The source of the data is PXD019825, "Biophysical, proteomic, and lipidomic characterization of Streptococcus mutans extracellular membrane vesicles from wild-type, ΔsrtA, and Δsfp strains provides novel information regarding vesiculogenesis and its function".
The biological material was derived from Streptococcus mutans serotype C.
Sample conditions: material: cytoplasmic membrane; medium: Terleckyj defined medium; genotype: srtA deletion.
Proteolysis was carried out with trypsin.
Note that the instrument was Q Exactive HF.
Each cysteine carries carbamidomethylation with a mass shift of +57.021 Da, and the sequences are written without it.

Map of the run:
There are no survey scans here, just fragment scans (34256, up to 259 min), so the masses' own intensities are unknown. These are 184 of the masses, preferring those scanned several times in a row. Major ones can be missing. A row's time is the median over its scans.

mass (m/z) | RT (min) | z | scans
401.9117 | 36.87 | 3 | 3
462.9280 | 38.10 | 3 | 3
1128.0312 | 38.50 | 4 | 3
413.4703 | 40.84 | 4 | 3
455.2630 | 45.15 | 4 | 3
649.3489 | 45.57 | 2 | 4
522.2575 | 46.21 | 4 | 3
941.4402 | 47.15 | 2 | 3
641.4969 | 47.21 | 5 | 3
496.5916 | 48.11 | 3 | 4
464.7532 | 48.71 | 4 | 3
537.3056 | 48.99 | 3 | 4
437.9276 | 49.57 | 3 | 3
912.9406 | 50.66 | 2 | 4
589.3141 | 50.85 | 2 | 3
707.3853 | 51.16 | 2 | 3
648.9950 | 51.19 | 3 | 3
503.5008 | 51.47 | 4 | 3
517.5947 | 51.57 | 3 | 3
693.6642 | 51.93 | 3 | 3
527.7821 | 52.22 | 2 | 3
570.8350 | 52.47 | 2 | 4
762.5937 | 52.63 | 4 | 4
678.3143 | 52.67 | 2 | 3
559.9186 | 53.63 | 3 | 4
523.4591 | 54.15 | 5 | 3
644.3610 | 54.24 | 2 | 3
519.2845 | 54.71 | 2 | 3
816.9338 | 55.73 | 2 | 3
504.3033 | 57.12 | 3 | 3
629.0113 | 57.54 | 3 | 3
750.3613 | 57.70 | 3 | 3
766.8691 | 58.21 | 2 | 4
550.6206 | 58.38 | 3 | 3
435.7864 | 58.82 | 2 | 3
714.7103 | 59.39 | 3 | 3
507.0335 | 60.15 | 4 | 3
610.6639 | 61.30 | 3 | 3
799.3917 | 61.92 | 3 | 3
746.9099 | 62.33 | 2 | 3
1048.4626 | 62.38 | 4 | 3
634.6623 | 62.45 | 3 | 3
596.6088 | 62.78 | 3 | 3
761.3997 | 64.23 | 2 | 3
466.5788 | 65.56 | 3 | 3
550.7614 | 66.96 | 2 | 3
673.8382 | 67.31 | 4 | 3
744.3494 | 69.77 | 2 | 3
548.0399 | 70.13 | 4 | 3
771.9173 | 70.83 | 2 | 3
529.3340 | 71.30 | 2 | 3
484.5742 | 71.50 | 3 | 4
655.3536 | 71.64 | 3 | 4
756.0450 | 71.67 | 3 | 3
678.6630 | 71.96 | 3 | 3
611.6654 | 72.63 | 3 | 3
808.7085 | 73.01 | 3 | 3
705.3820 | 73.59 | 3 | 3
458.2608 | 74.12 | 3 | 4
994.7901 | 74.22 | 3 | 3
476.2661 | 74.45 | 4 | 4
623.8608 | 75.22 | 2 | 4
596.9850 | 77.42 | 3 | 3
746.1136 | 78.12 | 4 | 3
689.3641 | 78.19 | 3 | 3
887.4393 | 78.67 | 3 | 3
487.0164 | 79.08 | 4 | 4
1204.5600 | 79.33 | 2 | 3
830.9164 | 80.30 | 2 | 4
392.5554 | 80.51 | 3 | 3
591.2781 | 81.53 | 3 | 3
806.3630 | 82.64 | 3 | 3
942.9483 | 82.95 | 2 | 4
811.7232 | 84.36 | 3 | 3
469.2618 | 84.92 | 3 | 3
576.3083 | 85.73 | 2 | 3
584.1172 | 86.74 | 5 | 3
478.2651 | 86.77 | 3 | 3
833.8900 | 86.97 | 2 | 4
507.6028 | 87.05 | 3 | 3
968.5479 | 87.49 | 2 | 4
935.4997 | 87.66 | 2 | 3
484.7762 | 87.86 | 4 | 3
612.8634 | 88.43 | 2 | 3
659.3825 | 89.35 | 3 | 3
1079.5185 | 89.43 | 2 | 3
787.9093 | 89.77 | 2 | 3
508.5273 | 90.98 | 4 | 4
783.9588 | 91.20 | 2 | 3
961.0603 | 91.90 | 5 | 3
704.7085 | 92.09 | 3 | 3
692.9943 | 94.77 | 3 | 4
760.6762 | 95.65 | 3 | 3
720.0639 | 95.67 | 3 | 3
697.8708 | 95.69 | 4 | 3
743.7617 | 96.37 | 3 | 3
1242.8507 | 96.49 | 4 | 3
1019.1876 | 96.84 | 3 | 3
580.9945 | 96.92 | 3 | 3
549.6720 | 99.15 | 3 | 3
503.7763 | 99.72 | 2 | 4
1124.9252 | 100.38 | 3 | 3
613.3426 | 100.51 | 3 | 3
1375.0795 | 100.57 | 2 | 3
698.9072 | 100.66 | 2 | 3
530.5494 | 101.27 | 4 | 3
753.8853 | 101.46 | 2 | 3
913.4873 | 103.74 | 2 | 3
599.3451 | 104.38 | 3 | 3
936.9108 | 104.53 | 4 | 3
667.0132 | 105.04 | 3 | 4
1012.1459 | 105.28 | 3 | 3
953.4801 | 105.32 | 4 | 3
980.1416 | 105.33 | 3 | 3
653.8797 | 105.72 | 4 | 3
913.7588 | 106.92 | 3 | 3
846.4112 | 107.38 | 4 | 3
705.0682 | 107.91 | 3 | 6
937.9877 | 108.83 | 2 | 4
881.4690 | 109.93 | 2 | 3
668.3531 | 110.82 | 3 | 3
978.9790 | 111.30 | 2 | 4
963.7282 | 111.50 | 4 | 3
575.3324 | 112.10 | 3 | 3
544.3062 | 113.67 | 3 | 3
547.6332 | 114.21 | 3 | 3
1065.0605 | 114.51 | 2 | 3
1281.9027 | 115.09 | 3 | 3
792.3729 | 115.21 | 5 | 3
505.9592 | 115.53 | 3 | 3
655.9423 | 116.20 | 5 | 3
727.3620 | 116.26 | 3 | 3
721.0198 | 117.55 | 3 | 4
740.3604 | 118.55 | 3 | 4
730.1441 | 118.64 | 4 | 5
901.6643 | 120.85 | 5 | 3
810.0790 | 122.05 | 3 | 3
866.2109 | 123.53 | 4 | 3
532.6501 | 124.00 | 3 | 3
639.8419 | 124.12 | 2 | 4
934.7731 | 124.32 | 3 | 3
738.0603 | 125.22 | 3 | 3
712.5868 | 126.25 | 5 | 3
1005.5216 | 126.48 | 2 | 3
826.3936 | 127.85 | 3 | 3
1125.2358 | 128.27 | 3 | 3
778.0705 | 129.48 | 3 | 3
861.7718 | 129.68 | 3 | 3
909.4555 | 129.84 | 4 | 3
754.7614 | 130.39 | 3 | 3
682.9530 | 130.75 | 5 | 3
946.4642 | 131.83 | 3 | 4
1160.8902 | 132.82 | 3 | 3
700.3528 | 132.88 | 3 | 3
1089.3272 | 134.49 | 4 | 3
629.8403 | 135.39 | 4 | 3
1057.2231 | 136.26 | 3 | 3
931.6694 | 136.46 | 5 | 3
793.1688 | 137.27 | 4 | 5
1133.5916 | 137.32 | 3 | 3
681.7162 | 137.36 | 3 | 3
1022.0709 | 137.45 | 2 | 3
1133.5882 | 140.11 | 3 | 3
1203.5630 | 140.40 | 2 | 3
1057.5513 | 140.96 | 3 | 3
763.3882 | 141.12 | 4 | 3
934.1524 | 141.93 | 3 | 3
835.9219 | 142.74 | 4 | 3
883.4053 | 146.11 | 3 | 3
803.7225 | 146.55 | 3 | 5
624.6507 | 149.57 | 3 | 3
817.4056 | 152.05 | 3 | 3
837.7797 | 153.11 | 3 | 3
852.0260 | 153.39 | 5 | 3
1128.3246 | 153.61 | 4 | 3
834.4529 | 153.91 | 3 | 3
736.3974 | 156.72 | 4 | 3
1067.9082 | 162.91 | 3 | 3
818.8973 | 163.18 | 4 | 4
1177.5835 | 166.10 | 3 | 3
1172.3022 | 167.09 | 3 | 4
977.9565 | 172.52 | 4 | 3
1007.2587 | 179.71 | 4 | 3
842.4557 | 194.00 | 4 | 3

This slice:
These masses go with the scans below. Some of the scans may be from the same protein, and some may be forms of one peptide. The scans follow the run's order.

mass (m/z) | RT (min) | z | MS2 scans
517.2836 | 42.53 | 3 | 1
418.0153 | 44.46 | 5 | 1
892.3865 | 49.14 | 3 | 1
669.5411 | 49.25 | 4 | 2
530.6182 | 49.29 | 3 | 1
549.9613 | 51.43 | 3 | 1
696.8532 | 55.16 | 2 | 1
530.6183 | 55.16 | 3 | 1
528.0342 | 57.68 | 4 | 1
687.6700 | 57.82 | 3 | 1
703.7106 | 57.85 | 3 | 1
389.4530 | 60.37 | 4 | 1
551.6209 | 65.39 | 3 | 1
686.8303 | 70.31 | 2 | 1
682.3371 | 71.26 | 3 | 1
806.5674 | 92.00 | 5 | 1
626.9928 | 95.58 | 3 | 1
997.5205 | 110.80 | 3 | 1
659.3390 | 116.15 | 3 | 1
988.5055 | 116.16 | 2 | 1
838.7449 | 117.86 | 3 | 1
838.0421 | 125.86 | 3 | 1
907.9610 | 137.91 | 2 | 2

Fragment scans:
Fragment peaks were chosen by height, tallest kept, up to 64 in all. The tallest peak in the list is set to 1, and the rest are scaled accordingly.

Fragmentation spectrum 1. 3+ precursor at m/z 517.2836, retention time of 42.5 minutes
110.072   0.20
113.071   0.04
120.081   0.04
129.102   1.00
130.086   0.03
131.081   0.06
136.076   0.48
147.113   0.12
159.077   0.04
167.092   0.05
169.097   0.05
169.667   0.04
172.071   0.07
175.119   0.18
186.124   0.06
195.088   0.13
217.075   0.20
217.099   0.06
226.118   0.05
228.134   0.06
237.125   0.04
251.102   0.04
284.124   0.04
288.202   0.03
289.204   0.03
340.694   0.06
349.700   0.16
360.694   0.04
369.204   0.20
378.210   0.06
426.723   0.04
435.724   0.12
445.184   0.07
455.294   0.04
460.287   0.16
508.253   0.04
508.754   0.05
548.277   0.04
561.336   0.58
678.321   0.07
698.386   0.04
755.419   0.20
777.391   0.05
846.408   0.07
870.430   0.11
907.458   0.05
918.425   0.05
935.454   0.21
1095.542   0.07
Peak labels:
* 147.113 = y(1) +K
* 131.081 = y(2)++ +N
* 1095.542 = y(9)
* 548.277 = y(9)++
* 455.294 = b(4)
* 129.102 = y(1)-H2O
* 130.086 = y(1)-NH3
* 120.081 = imm F
Best candidate: KINVPGEKEFFNK - 90%

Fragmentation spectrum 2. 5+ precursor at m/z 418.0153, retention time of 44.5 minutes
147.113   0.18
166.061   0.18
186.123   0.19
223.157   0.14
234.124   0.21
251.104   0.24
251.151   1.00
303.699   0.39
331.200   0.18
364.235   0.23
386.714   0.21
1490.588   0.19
Peak labels:
* 147.113 = y(1) +K
* 331.200 = y(6)++
* 251.151 = b(2) +IH
* 364.235 = b(3) +L
* 386.714 = y(7)-H2O++
* 223.157 = a(2)
* 186.123 = int GK
* 251.104 = int YS
Best candidate: IHLEYSKDYFETGKVEK - 90%

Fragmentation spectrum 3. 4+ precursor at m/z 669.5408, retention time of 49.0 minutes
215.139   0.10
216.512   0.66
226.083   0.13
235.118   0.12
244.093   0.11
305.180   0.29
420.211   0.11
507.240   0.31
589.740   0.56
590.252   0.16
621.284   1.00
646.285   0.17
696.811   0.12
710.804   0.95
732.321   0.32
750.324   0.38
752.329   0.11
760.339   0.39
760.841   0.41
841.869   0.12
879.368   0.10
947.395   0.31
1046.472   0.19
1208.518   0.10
Peak labels:
* 305.180 = y(3) +SAK
* 420.211 = y(4) +D
* 507.240 = y(5) +S
* 621.284 = y(6) +N
* 750.324 = y(7) +E
* 879.368 = y(8) +E
* 589.740 = b(10)++
* 646.285 = b(11)++ +I
* 710.804 = b(12)++ +E
* 760.339 = b(13)++ +V
* 841.869 = b(14)++ +Y
* 732.321 = y(7)-H2O
* 226.083 = int EN-H2O
* 244.093 = int EN
* 760.841 = b(13)++ 13C
Best candidate: GAENWMHSHQIEVYNEENSDSAK - 99%

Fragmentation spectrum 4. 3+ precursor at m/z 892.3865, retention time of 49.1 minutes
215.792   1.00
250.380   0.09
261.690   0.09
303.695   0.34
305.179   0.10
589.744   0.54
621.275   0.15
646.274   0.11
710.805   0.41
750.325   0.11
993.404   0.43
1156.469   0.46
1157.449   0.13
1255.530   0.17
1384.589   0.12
Same neutral mass as scan 3, at another charge and at about the same time. The peaks in common include scan 3's b(10)++, b(11)++, b(12)++, y(3), y(6) and y(7).
Peak labels:
* 305.179 = y(3) +SAK
* 621.275 = y(6) +NSD
* 750.325 = y(7) +E
* 993.404 = y(9) +NE
* 1156.469 = y(10) +Y
* 1255.530 = y(11) +V
* 1384.589 = y(12) +E
* 589.744 = b(10)++
* 646.274 = b(11)++ +I
* 710.805 = b(12)++ +E
Best candidate: GAENWMHSHQIEVYNEENSDSAK - 90%

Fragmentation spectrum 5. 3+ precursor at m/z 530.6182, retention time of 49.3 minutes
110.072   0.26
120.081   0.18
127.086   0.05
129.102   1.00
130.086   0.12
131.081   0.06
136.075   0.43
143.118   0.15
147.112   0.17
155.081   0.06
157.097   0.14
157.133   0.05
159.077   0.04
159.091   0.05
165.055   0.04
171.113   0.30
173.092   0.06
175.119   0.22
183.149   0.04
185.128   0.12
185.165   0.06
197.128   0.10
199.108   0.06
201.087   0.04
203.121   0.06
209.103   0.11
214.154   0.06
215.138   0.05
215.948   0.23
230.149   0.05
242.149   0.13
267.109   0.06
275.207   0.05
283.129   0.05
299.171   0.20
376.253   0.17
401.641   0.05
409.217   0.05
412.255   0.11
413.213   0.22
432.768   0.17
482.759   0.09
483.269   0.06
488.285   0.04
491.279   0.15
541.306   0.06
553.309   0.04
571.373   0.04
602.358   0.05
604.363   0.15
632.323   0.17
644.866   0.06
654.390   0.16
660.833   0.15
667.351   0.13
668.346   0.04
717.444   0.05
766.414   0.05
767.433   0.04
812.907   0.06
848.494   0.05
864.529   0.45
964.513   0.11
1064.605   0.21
Peak labels:
* 147.112 = y(1) +K
* 275.207 = y(2) +K
* 376.253 = y(3) +T
* 491.279 = y(4) +D
* 604.363 = y(5) +I
* 717.444 = y(6) +L
* 848.494 = y(7) +M
* 632.323 = y(11)++
* 660.833 = y(12)++ +G
* 157.097 = b(2) +GV
* 130.086 = y(1)-NH3
* 129.102 = a(2)
Best candidate: GVLGPGNM[Oxidation]MLIDTKK - 85% or GVLGPGNMM[Oxidation]LIDTKK - 10%
Probably mixed in: IGLQIAEPIIKHEK, charge 3, m/z 530.32; its peaks: b(2) 171.113, b(4) 412.255, y(3) 413.213, y(4) 541.306, y(5) 654.390, y(7) 864.529, y(9) 1064.605

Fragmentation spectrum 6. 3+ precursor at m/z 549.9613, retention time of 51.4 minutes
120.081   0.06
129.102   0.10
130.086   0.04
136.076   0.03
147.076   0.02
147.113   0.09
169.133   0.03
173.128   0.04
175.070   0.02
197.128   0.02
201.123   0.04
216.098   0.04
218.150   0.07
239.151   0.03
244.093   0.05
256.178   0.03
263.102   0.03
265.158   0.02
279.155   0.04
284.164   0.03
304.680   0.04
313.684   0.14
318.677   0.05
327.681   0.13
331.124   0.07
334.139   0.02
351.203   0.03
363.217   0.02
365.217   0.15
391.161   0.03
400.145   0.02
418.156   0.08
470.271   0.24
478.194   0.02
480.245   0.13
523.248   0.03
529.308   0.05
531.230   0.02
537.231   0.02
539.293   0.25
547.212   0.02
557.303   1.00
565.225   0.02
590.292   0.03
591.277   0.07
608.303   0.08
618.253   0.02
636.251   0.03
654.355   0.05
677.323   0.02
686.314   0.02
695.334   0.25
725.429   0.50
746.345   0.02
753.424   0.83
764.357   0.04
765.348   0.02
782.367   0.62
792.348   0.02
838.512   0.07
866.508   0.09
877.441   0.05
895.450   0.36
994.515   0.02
Peak labels:
* 147.113 = y(1) +K
* 218.150 = y(2) +A
* 365.217 = y(3) +F
* 480.245 = y(4) +D
* 608.303 = y(5) +Q
* 695.334 = y(6) +S
* 782.367 = y(7) +S
* 895.450 = y(8) +L
* 994.515 = y(9) +V
* 256.178 = b(2) +VR
* 470.271 = b(4) +VD
* 557.303 = b(5) +S
* 279.155 = b(5)++
* 654.355 = b(6) +P
* 327.681 = b(6)++
* 753.424 = b(7) +V
* 866.508 = b(8) +L
* 129.102 = y(1)-H2O
* 130.086 = y(1)-NH3
* 201.123 = y(2)-NH3
* 590.292 = y(5)-H2O
* 591.277 = y(5)-NH3
* 677.323 = y(6)-H2O
* 764.357 = y(7)-H2O
* 877.441 = y(8)-H2O
* 239.151 = b(2)-NH3
* 120.081 = b(2)-NH3++
* 539.293 = b(5)-H2O
* 318.677 = b(6)-H2O++
* 529.308 = a(5)
* 725.429 = a(7)
* 838.512 = a(8)
* 147.076 = int SS-CO
* 169.133 = int PV-CO
* 175.070 = int SS
* 197.128 = int PV
* 216.098 = int SQ
* 244.093 = int QD
* 263.102 = int DF
* 331.124 = int SQD
* 334.139 = int DFA
* 391.161 = int QDF
* 418.156 = int SSQD
* 478.194 = int SQDF
Best candidate: VRVDSPVLSSQDFAK - 99%

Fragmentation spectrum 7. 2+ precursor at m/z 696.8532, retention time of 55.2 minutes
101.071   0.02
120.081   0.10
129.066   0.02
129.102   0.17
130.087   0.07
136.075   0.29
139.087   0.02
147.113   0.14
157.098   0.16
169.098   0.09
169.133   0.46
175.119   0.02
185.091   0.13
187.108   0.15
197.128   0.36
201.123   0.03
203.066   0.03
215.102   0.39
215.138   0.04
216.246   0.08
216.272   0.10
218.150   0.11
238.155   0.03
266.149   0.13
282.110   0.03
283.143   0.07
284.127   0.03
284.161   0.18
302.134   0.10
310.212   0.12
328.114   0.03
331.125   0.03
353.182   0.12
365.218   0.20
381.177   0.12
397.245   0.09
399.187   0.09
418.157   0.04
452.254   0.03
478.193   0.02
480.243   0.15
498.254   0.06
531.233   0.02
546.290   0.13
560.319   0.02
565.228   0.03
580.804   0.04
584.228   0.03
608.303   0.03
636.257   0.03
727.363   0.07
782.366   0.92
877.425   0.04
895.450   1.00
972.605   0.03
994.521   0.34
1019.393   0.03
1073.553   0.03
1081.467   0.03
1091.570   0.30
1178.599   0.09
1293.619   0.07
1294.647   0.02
Compared with scan 6, the neutral mass is about 255.17 Da lighter. The peaks in common include that scan's y(1), y(2), y(3), y(4), y(5), y(7), y(8) and y(9). Moved by the same mass: that scan's b(4) to 215.102 (b(2) here), b(5) to 302.134 (b(3) here), b(6) to 399.187 (b(4) here), b(7) to 498.254 (b(5) here).
Peak labels:
* 147.113 = y(1) +K
* 218.150 = y(2) +A
* 365.218 = y(3) +F
* 480.243 = y(4) +D
* 608.303 = y(5) +Q
* 782.366 = y(7) +SS
* 895.450 = y(8) +L
* 994.521 = y(9) +V
* 1091.570 = y(10) +P
* 546.290 = y(10)++
* 1178.599 = y(11) +S
* 1293.619 = y(12) +D
* 215.102 = b(2) +VD
* 302.134 = b(3) +S
* 399.187 = b(4) +P
* 498.254 = b(5) +V
* 129.102 = y(1)-H2O
* 130.087 = y(1)-NH3
* 201.123 = y(2)-NH3
* 1073.553 = y(10)-H2O
* 580.804 = y(11)-H2O++
* 284.127 = b(3)-H2O
* 381.177 = b(4)-H2O
* 187.108 = a(2)
* 157.098 = int SP-CO
* 169.133 = int PV-CO
* 185.091 = int SP
* 197.128 = int PV
* 203.066 = int DS
* 266.149 = int SPV-H2O
* 284.161 = int SPV
* 310.212 = int PVL
* 331.125 = int SQD
* 397.245 = int SPVL
* 418.157 = int SSQD
* 478.193 = int SQDF
* 101.071 = imm Q
* 120.081 = imm F
Best candidate: VDSPVLSSQDFAK - 99%

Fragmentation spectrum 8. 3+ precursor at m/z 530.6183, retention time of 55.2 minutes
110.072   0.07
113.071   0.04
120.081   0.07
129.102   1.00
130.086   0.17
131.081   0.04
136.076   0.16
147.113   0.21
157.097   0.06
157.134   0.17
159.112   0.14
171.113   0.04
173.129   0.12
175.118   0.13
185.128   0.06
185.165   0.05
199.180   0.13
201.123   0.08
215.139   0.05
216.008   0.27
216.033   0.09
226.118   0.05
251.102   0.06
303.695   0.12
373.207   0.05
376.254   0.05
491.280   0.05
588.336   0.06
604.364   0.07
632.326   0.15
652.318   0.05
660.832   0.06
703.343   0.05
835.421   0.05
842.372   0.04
Same precursor as scan 5, but 6 min later. A modification may sit on another residue here, which would move the fragments between the two sites. The peaks in common include scan 5's b(2), y(1), y(3), y(4), y(5), y(11)++ and y(12)++.
Peak labels:
* 147.113 = y(1) +K
* 376.254 = y(3) +TK
* 491.280 = y(4) +D
* 604.364 = y(5) +I
* 632.326 = y(11)++
* 660.832 = y(12)++ +G
* 157.097 = b(2) +GV
* 130.086 = y(1)-NH3
* 652.318 = y(12)-NH3++
* 129.102 = a(2)
* 171.113 = int LG
Best candidate: GVLGPGNMM[Oxidation]LIDTKK - 55% or GVLGPGNM[Oxidation]MLIDTKK - 45%

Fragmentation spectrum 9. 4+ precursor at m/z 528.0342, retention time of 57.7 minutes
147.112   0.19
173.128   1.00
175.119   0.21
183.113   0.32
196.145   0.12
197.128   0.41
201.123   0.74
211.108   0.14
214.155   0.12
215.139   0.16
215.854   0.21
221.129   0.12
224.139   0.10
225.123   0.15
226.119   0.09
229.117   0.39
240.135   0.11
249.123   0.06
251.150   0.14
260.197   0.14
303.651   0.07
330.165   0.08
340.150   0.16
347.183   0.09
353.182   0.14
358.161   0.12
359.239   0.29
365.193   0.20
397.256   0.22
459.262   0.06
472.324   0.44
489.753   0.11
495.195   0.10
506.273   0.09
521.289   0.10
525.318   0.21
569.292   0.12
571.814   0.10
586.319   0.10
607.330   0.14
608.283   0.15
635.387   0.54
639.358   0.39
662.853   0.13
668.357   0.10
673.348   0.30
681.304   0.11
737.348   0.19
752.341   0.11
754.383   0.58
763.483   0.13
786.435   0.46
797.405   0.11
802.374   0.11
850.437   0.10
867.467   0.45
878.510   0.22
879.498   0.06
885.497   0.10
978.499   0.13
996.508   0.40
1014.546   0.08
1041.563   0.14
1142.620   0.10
Peak labels:
* 147.112 = y(1) +K
* 260.197 = y(2) +L
* 397.256 = y(3) +H
* 525.318 = y(5) +GA
* 639.358 = y(6) +N
* 754.383 = y(7) +D
* 867.467 = y(8) +L
* 996.508 = y(9) +E
* 506.273 = y(18)++++
* 201.123 = b(2) +SI
* 673.348 = b(6)
* 786.435 = b(7) +L
* 885.497 = b(8) +V
* 1014.546 = b(9) +E
* 850.437 = y(8)-NH3
* 978.499 = y(9)-H2O
* 489.753 = y(9)-H2O++
* 183.113 = b(2)-H2O
* 173.128 = a(2)
* 229.117 = int DL
* 251.150 = int HL
* 330.165 = int TDL
* 340.150 = int EVE-H2O
* 358.161 = int EVE
Best candidate: SIQKTDLVEVELDNGAHLK - 99%

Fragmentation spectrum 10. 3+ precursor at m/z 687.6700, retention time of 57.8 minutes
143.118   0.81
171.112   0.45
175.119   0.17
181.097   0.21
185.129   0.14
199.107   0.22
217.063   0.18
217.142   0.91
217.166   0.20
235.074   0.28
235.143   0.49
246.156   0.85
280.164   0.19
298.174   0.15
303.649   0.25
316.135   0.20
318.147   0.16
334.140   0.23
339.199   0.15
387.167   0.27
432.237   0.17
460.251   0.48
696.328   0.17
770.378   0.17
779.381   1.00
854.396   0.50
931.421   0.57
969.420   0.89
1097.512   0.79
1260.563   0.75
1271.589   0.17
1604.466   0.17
Peak labels:
* 175.119 = y(1) +R
* 696.328 = y(6)
* 854.396 = y(8) +GT
* 969.420 = y(9) +D
* 1097.512 = y(10) +K
* 1260.563 = y(11) +Y
* 779.381 = y(14)++ +PTV
* 171.112 = b(2) +GI
* 318.147 = b(3) +M[Oxidation]
* 770.378 = y(14)-H2O++
* 387.167 = b(4)-H2O
* 143.118 = a(2)
* 181.097 = int PT-H2O
* 199.107 = int PT
* 217.063 = int M[Oxidation]S-H2O
* 235.074 = int M[Oxidation]S
* 280.164 = int VPT-H2O
* 298.174 = int VPT
* 334.140 = int M[Oxidation]SV
Best candidate: GIM[Oxidation]SVPTVYKDGTEFTSGR - 99%

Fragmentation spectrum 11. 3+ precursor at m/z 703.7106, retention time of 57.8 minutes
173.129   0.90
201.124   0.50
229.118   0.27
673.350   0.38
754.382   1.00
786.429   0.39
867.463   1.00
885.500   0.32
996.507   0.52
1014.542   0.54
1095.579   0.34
Same neutral mass as scan 9, at another charge and at about the same time. The peaks in common include scan 9's b(2), b(6), b(7), b(8), b(9), y(7), y(8) and y(9).
Peak labels:
* 754.382 = y(7)
* 867.463 = y(8) +L
* 996.507 = y(9) +E
* 1095.579 = y(10) +V
* 201.124 = b(2) +SI
* 673.350 = b(6)
* 786.429 = b(7) +L
* 885.500 = b(8) +V
* 1014.542 = b(9) +E
* 173.129 = a(2)
* 229.118 = int DL
Best candidate: SIQKTDLVEVELDNGAHLK - 90%

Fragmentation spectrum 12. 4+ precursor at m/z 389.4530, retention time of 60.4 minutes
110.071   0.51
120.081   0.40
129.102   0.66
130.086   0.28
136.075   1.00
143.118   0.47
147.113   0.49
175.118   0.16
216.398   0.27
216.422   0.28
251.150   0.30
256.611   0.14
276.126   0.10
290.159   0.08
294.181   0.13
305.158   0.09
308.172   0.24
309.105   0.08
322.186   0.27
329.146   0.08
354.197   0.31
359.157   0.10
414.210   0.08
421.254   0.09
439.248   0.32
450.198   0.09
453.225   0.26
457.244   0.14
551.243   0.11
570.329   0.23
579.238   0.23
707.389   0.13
Peak labels:
* 147.113 = y(1) +K
* 294.181 = y(2) +F
* 457.244 = y(3) +Y
* 570.329 = y(4) +I
* 707.389 = y(5) +H
* 354.197 = y(5)++
* 439.248 = y(7)++ +GI
* 359.157 = b(3) +DKD
* 579.238 = b(5) +GY
* 129.102 = y(1)-H2O
* 130.086 = y(1)-NH3
* 551.243 = a(5)
* 251.150 = int IH
* 308.172 = int GIH
* 414.210 = int HIY
* 421.254 = int GIHI
* 110.071 = imm H
* 120.081 = imm F
* 136.075 = imm Y
Best candidate: DKDGYVGIHIYFK - 99%

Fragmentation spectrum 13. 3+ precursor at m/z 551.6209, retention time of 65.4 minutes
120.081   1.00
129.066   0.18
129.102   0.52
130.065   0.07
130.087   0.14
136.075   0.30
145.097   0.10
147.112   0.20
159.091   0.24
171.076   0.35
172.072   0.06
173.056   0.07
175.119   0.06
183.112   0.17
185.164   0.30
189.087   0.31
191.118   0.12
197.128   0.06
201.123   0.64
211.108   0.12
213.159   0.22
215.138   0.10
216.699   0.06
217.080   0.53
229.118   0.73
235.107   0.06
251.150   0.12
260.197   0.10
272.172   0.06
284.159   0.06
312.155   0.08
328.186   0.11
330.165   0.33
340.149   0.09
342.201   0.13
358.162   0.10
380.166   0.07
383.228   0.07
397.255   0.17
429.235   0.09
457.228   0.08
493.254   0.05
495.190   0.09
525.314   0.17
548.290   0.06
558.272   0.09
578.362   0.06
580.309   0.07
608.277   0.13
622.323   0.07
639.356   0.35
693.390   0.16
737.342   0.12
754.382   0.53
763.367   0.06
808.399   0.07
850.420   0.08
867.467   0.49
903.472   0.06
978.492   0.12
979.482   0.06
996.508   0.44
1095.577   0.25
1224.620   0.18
Against scan 9, this peptide measures about 456.27 Da lighter. Recurring here: that scan's y(1), y(2), y(3), y(5), y(6), y(7), y(8) and y(9). Moved by the same mass: that scan's b(6) to 217.080 (b(2) here), b(7) to 330.165 (b(3) here), b(8) to 429.235 (b(4) here), b(9) to 558.272 (b(5) here).
Peak labels:
* 147.112 = y(1) +K
* 260.197 = y(2) +L
* 397.255 = y(3) +H
* 525.314 = y(5) +GA
* 639.356 = y(6) +N
* 754.382 = y(7) +D
* 867.467 = y(8) +L
* 996.508 = y(9) +E
* 1095.577 = y(10) +V
* 548.290 = y(10)++
* 1224.620 = y(11) +E
* 217.080 = b(2) +TD
* 330.165 = b(3) +L
* 429.235 = b(4) +V
* 558.272 = b(5) +E
* 129.102 = y(1)-H2O
* 130.087 = y(1)-NH3
* 622.323 = y(6)-NH3
* 978.492 = y(9)-H2O
* 979.482 = y(9)-NH3
* 312.155 = b(3)-H2O
* 189.087 = a(2)
* 328.186 = int DLV
* 340.149 = int EVE-H2O
* 342.201 = int LVE
* 358.162 = int EVE
* 380.166 = int NGAH
* 457.228 = int DLVE
Best candidate: TDLVEVELDNGAHLK - 99%

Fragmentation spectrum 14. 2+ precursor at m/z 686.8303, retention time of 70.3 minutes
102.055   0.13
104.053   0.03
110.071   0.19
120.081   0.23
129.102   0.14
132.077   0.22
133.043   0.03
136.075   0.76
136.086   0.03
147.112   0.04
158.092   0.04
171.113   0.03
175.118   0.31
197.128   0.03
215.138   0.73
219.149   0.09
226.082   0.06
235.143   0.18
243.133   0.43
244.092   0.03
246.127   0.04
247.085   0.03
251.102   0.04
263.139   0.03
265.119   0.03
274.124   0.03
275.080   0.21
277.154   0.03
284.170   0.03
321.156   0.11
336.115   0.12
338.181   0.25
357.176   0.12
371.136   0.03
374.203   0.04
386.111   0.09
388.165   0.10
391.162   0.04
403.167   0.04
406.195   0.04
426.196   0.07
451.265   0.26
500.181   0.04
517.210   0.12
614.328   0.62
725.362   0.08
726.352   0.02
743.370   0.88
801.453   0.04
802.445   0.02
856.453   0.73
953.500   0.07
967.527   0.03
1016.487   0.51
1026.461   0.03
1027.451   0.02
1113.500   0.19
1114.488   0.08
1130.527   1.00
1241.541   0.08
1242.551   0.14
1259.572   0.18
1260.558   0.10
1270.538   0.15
Peak labels:
* 175.118 = y(1) +R
* 338.181 = y(2) +Y
* 451.265 = y(3) +L
* 614.328 = y(4) +Y
* 743.370 = y(5) +E
* 856.453 = y(6) +L
* 1016.487 = y(7) +C
* 1130.527 = y(8) +N
* 1259.572 = y(9) +E
* 243.133 = b(2) +LE
* 357.176 = b(3) +N
* 517.210 = b(4) +C
* 158.092 = y(1)-NH3
* 321.156 = y(2)-NH3
* 725.362 = y(5)-H2O
* 1113.500 = y(8)-NH3
* 1242.551 = y(9)-NH3
* 500.181 = b(4)-NH3
* 215.138 = a(2)
* 226.082 = int EN-H2O
* 244.092 = int EN
* 247.085 = int NC-CO
* 275.080 = int NC
* 277.154 = int YL
* 388.165 = int NCL
* 403.167 = int CLE
* 406.195 = int LEY
* 102.055 = imm E
* 133.043 = imm C(cam)
* 136.075 = imm Y
Best candidate: LENCLEYLYR - 99%

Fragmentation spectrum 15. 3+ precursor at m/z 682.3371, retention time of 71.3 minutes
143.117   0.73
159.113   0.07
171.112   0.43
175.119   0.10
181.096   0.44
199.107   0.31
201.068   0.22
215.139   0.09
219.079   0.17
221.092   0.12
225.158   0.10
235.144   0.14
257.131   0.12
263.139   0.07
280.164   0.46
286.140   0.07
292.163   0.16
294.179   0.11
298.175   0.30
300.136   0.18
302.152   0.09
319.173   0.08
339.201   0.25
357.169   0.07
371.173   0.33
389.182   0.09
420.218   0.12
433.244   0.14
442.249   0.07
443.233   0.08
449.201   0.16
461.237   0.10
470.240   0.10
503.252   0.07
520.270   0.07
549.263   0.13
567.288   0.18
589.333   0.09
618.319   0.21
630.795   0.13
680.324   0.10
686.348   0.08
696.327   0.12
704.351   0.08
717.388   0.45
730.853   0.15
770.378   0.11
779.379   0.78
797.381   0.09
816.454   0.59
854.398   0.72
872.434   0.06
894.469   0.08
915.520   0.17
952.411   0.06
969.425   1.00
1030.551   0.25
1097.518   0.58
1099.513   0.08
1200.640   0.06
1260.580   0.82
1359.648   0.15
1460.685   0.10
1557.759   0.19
Against scan 10, the neutral mass is about 16.00 Da lighter. The peaks in common include scan 10's b(2), y(1), y(6), y(8), y(9), y(10), y(11) and y(14)++. Moved by the same mass: that scan's b(3) to 302.152.
Peak labels:
* 175.119 = y(1) +R
* 319.173 = y(3) +SG
* 420.218 = y(4) +T
* 567.288 = y(5) +F
* 696.327 = y(6) +E
* 797.381 = y(7) +T
* 854.398 = y(8) +G
* 969.425 = y(9) +D
* 1097.518 = y(10) +K
* 549.263 = y(10)++
* 1260.580 = y(11) +Y
* 630.795 = y(11)++
* 1359.648 = y(12) +V
* 680.324 = y(12)++
* 1460.685 = y(13) +T
* 730.853 = y(13)++
* 1557.759 = y(14) +P
* 779.379 = y(14)++
* 872.434 = y(16)++ +SV
* 171.112 = b(2) +GI
* 302.152 = b(3) +M
* 389.182 = b(4) +S
* 686.348 = b(7) +VPT
* 770.378 = y(14)-H2O++
* 371.173 = b(4)-H2O
* 470.240 = b(5)-H2O
* 143.117 = a(2)
* 181.096 = int PT-H2O
* 199.107 = int PT
* 201.068 = int MS-H2O
* 219.079 = int MS
* 235.144 = int VY-CO
* 263.139 = int VY
* 280.164 = int VPT-H2O
* 292.163 = int YK
* 298.175 = int VPT
* 461.237 = int PTVY
* 589.333 = int PTVYK
Best candidate: GIMSVPTVYKDGTEFTSGR - 99%

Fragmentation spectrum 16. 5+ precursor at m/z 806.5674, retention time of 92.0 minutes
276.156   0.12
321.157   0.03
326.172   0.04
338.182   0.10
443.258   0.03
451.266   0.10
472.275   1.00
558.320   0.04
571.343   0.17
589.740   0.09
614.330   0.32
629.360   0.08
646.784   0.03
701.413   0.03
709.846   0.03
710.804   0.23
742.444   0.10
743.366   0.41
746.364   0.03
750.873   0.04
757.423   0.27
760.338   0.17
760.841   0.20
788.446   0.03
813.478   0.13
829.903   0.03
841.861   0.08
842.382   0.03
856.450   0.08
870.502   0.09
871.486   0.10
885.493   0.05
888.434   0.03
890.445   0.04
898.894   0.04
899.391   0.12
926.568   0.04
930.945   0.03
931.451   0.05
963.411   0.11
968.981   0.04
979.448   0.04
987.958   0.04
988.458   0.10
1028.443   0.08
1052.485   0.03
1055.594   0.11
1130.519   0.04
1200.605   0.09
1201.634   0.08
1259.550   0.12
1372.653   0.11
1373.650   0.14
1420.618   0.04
Against scan 3, this peptide measures about 1353.67 Da heavier. Shared peaks include that scan's b(10)++, b(12)++, b(13)++ and b(14)++.
Peak labels:
* 338.182 = y(2) +YR
* 451.266 = y(3) +L
* 614.330 = y(4) +Y
* 743.366 = y(5) +E
* 856.450 = y(6) +L
* 1130.519 = y(8) +NC
* 1259.550 = y(9) +E
* 1372.653 = y(10) +L
* 750.873 = y(11)++ +K
* 829.903 = y(13)++ +SA
* 930.945 = y(15)++ +SD
* 987.958 = y(16)++ +N
* 1052.485 = y(17)++ +E
* 589.740 = b(10)++
* 1420.618 = b(12) +IE
* 710.804 = b(12)++
* 760.338 = b(13)++ +V
* 841.861 = b(14)++ +Y
* 898.894 = b(15)++ +N
* 963.411 = b(16)++ +E
* 321.157 = y(2)-NH3
* 979.448 = y(16)-NH3++
* 760.841 = b(13)++ 13C
* 931.451 = y(15)++ 13C
* 1373.650 = y(10) 13C
Best candidate: GAENWMHSHQIEVYNEENSDSAKLENCLEYLYR - 90%
Probably mixed in: AIKTTNLALEYSDQLWVPVEK, charge 3, m/z 806.77; its peaks: y(2) 276.156, y(4) 472.275, y(5) 571.343, b(6) 629.360, b(7) 742.444, y(6) 757.423, b(8) 813.478, y(7) 870.502, b(9) 926.568

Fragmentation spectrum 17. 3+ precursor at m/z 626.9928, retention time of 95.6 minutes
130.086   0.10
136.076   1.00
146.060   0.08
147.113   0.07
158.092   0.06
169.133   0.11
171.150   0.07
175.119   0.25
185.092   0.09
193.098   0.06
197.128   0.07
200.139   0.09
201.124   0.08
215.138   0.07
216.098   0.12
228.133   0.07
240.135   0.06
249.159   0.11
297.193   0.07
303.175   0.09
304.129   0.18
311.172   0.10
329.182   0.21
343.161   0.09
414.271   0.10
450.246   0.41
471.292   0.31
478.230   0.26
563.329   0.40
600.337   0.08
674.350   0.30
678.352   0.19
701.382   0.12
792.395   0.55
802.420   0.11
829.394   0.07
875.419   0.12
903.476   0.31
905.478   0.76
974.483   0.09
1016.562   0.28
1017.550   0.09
Peak labels:
* 175.119 = y(1) +R
* 303.175 = y(3) +GA
* 450.246 = y(4) +F
* 563.329 = y(5) +I
* 678.352 = y(6) +D
* 792.395 = y(7) +N
* 905.478 = y(8) +L
* 701.382 = y(13)++
* 478.230 = b(4)
* 674.350 = b(6) +PV
* 875.419 = b(8) +NS
* 974.483 = b(9) +V
* 158.092 = y(1)-NH3
* 802.420 = y(15)-H2O++
* 240.135 = b(2)-H2O
* 169.133 = int PV-CO
* 197.128 = int PV
* 200.139 = int LN-CO
* 228.133 = int LN
* 311.172 = int PVN
* 343.161 = int LND
* 136.076 = imm Y
Best candidate: KEGYPVNSVLNDIFGAR - 99%

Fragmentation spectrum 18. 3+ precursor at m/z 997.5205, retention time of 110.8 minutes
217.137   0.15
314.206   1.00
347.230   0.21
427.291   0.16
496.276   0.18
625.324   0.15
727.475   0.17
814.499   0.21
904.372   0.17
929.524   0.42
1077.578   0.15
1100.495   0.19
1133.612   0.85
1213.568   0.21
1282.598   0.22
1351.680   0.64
Peak labels:
* 347.230 = y(3) +LSK
* 727.475 = y(7)
* 814.499 = y(8) +S
* 929.524 = y(9) +D
* 1133.612 = y(11) +GF
* 1351.680 = y(13) +SM
* 314.206 = b(3) +TVI
* 427.291 = b(4) +L
Best candidate: TVILPM[Oxidation]SEKGEEPVISMGFDSPLAVLSK - 85%

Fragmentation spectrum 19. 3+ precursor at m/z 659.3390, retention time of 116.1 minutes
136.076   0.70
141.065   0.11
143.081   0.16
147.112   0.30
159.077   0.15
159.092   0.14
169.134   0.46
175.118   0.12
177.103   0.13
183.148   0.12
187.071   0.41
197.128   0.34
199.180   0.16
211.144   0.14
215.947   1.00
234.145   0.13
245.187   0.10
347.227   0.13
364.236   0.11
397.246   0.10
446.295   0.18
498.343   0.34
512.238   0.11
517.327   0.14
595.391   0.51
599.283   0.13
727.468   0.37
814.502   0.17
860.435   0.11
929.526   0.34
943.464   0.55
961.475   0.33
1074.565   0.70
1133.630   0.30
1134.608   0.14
Compared with scan 18, this peptide measures about 1014.54 Da lighter. Recurring here: scan 18's y(3), y(7), y(8), y(9) and y(11).
Peak labels:
* 147.112 = y(1) +K
* 234.145 = y(2) +S
* 347.227 = y(3) +L
* 446.295 = y(4) +V
* 517.327 = y(5) +A
* 727.468 = y(7) +PL
* 364.236 = y(7)++
* 814.502 = y(8) +S
* 929.526 = y(9) +D
* 1133.630 = y(11) +GF
* 187.071 = b(2) +GE
* 512.238 = b(5) +EPV
* 159.077 = a(2)
* 397.246 = int PVIS
Best candidate: GEEPVISMGFDSPLAVLSK - 99%

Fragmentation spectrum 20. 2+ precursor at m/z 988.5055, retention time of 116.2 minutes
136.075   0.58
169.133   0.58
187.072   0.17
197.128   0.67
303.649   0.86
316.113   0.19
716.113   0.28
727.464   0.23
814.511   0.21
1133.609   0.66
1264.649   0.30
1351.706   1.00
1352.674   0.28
The same neutral mass as scan 19, in a different charge state and at about the same time. Shared peaks include that scan's b(2), y(7), y(8) and y(11).
Peak labels:
* 727.464 = y(7)
* 814.511 = y(8) +S
* 1133.609 = y(11) +GFD
* 1264.649 = y(12) +M
* 1351.706 = y(13) +S
* 187.072 = b(2) +GE
* 316.113 = b(3) +E
* 169.133 = int PV-CO
* 197.128 = int PV
Best candidate: GEEPVISMGFDSPLAVLSK - 90%

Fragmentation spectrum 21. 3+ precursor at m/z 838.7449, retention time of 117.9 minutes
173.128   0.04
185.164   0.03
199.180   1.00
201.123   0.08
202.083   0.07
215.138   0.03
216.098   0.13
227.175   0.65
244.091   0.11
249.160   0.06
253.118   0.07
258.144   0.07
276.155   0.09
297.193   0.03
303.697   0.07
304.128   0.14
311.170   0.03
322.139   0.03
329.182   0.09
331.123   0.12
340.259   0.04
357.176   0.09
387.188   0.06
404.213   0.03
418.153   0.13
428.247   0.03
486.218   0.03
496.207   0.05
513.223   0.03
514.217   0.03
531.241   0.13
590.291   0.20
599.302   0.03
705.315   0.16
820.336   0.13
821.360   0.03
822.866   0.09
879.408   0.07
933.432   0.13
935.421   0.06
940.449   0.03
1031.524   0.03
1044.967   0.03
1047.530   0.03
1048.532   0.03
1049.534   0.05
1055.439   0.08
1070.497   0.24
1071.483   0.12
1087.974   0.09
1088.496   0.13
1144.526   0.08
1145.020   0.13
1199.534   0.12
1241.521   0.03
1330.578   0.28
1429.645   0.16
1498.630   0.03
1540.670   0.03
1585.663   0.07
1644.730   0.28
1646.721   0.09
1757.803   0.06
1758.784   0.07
Peak labels:
* 276.155 = y(2) +EK
* 404.213 = y(3) +Q
* 590.291 = y(4) +W
* 705.315 = y(5) +D
* 820.336 = y(6) +D
* 933.432 = y(7) +L
* 1070.497 = y(8) +H
* 1199.534 = y(9) +E
* 1330.578 = y(10) +M
* 1429.645 = y(11) +V
* 1644.730 = y(13) +SQ
* 822.866 = y(13)++
* 1757.803 = y(14) +I
* 879.408 = y(14)++
* 1087.974 = y(18)++
* 1144.526 = y(19)++ +L
* 227.175 = b(2) +II
* 340.259 = b(3) +L
* 258.144 = y(2)-H2O
* 387.188 = y(3)-NH3
* 1540.670 = y(12)-NH3
* 935.421 = y(15)-NH3++
* 199.180 = a(2)
* 173.128 = int LS-CO
* 201.123 = int LS
* 202.083 = int SN
* 216.098 = int SQ
* 244.091 = int NE
* 311.170 = int ISQ-H2O
* 329.182 = int ISQ
* 331.123 = int SNE
* 357.176 = int NEI
* 418.153 = int SSNE
* 428.247 = int ISQV
* 1145.020 = y(19)++ 13C
Best candidate: IILSSNEISQVMEHLDDWQEK - 99%

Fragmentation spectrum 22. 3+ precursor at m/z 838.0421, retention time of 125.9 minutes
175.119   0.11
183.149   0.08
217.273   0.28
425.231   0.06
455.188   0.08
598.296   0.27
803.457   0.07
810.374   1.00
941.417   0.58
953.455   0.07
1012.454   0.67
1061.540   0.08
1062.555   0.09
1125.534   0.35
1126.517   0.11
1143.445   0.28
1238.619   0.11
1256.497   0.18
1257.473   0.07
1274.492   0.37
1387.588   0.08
Peak labels:
* 175.119 = y(1) +R
* 598.296 = y(4) +EFF
* 810.374 = y(6) +PD
* 941.417 = y(7) +M
* 1012.454 = y(8) +A
* 1125.534 = y(9) +L
* 1238.619 = y(10) +L
* 1143.445 = b(14)
* 1274.492 = b(15) +M
* 1387.588 = b(16) +L
* 455.188 = b(6)-H2O
Best candidate: GGTGAEPDTGDGAGMLLAMPDEFFR - 90%

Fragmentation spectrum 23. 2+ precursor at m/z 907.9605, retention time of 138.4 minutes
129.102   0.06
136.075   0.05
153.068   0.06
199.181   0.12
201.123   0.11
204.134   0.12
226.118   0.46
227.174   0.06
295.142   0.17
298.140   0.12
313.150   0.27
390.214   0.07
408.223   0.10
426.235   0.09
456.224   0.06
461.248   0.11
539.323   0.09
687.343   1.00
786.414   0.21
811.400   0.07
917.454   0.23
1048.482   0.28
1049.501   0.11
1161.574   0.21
Peak labels:
* 204.134 = y(2) +GK
* 390.214 = y(3) +W
* 461.248 = y(4) +A
* 687.343 = y(6) +PE
* 786.414 = y(7) +V
* 917.454 = y(8) +M
* 1048.482 = y(9) +M
* 1161.574 = y(10) +L
* 129.102 = y(1)-H2O
* 201.123 = a(2)
* 199.181 = int LL-CO
* 226.118 = int PQ
* 227.174 = int LL
* 295.142 = int PQS-H2O
* 298.140 = int PEA
* 313.150 = int PQS
* 426.235 = int IPQS
Best candidate: DIPQSLLMMVPEAWGK - 99%

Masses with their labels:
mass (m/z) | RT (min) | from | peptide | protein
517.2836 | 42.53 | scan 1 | KINVPGEKEFFNK | nox1
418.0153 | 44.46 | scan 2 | IHLEYSKDYFETGKVEK | GTP pyrophosphokinase (A0AAX1K3H9)
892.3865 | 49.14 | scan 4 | GAENWMHSHQIEVYNEENSDSAK | gltB
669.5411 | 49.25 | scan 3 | GAENWMHSHQIEVYNEENSDSAK | gltB
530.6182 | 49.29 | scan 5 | GVLGPGNM[Oxidation]MLIDTKK (site uncertain) | gltB
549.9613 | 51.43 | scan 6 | VRVDSPVLSSQDFAK | gltB
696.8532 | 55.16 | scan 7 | VDSPVLSSQDFAK | gltB
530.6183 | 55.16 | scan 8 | GVLGPGNMM[Oxidation]LIDTKK (site uncertain) | gltB
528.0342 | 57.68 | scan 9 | SIQKTDLVEVELDNGAHLK | nox1
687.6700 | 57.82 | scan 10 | GIM[Oxidation]SVPTVYKDGTEFTSGR | nox1
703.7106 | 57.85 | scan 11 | SIQKTDLVEVELDNGAHLK | nox1
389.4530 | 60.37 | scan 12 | DKDGYVGIHIYFK | GTP pyrophosphokinase (A0AAX1K3H9)
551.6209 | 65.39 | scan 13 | TDLVEVELDNGAHLK | nox1
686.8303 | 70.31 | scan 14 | LENCLEYLYR | gltB
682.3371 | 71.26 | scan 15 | GIMSVPTVYKDGTEFTSGR | nox1
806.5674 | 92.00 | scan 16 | GAENWMHSHQIEVYNEENSDSAKLENCLEYLYR | gltB
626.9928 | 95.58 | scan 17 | KEGYPVNSVLNDIFGAR | GTP pyrophosphokinase (A0AAX1K3H9)
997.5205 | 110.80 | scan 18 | TVILPM[Oxidation]SEKGEEPVISMGFDSPLAVLSK | gltB
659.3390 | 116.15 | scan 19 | GEEPVISMGFDSPLAVLSK | gltB
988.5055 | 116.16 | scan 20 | GEEPVISMGFDSPLAVLSK | gltB
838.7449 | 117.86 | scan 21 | IILSSNEISQVMEHLDDWQEK | GTP pyrophosphokinase (A0AAX1K3H9)
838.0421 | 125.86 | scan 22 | GGTGAEPDTGDGAGMLLAMPDEFFR | gltB
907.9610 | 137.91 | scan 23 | DIPQSLLMMVPEAWGK | gltB

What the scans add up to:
- Scans 1, 9, 10, 11, 13 and 15: 4 peptides of NADH oxidase/alkyl hydroperoxidase reductase (nox1, O66266). These scans cover residues 166-184, 288-306 and 320-332 of its 510 residues.
- Scans 2, 12, 17 and 21: 4 peptides of GTP pyrophosphokinase (IGS65_002275, A0AAX1K3H9). These scans cover residues 15-31, 92-129 and 139-151 of its 192 residues.
- Scans 3, 4, 5, 6, 7, 8, 14, 16, 18, 19, 20, 22 and 23: 10 peptides of Glutamate synthase large subunit (gltB, A0AAX1K0V6). These scans cover residues 54-78, 259-291, 295-310, 388-402, 463-490 and 543-557 of its 1505 residues.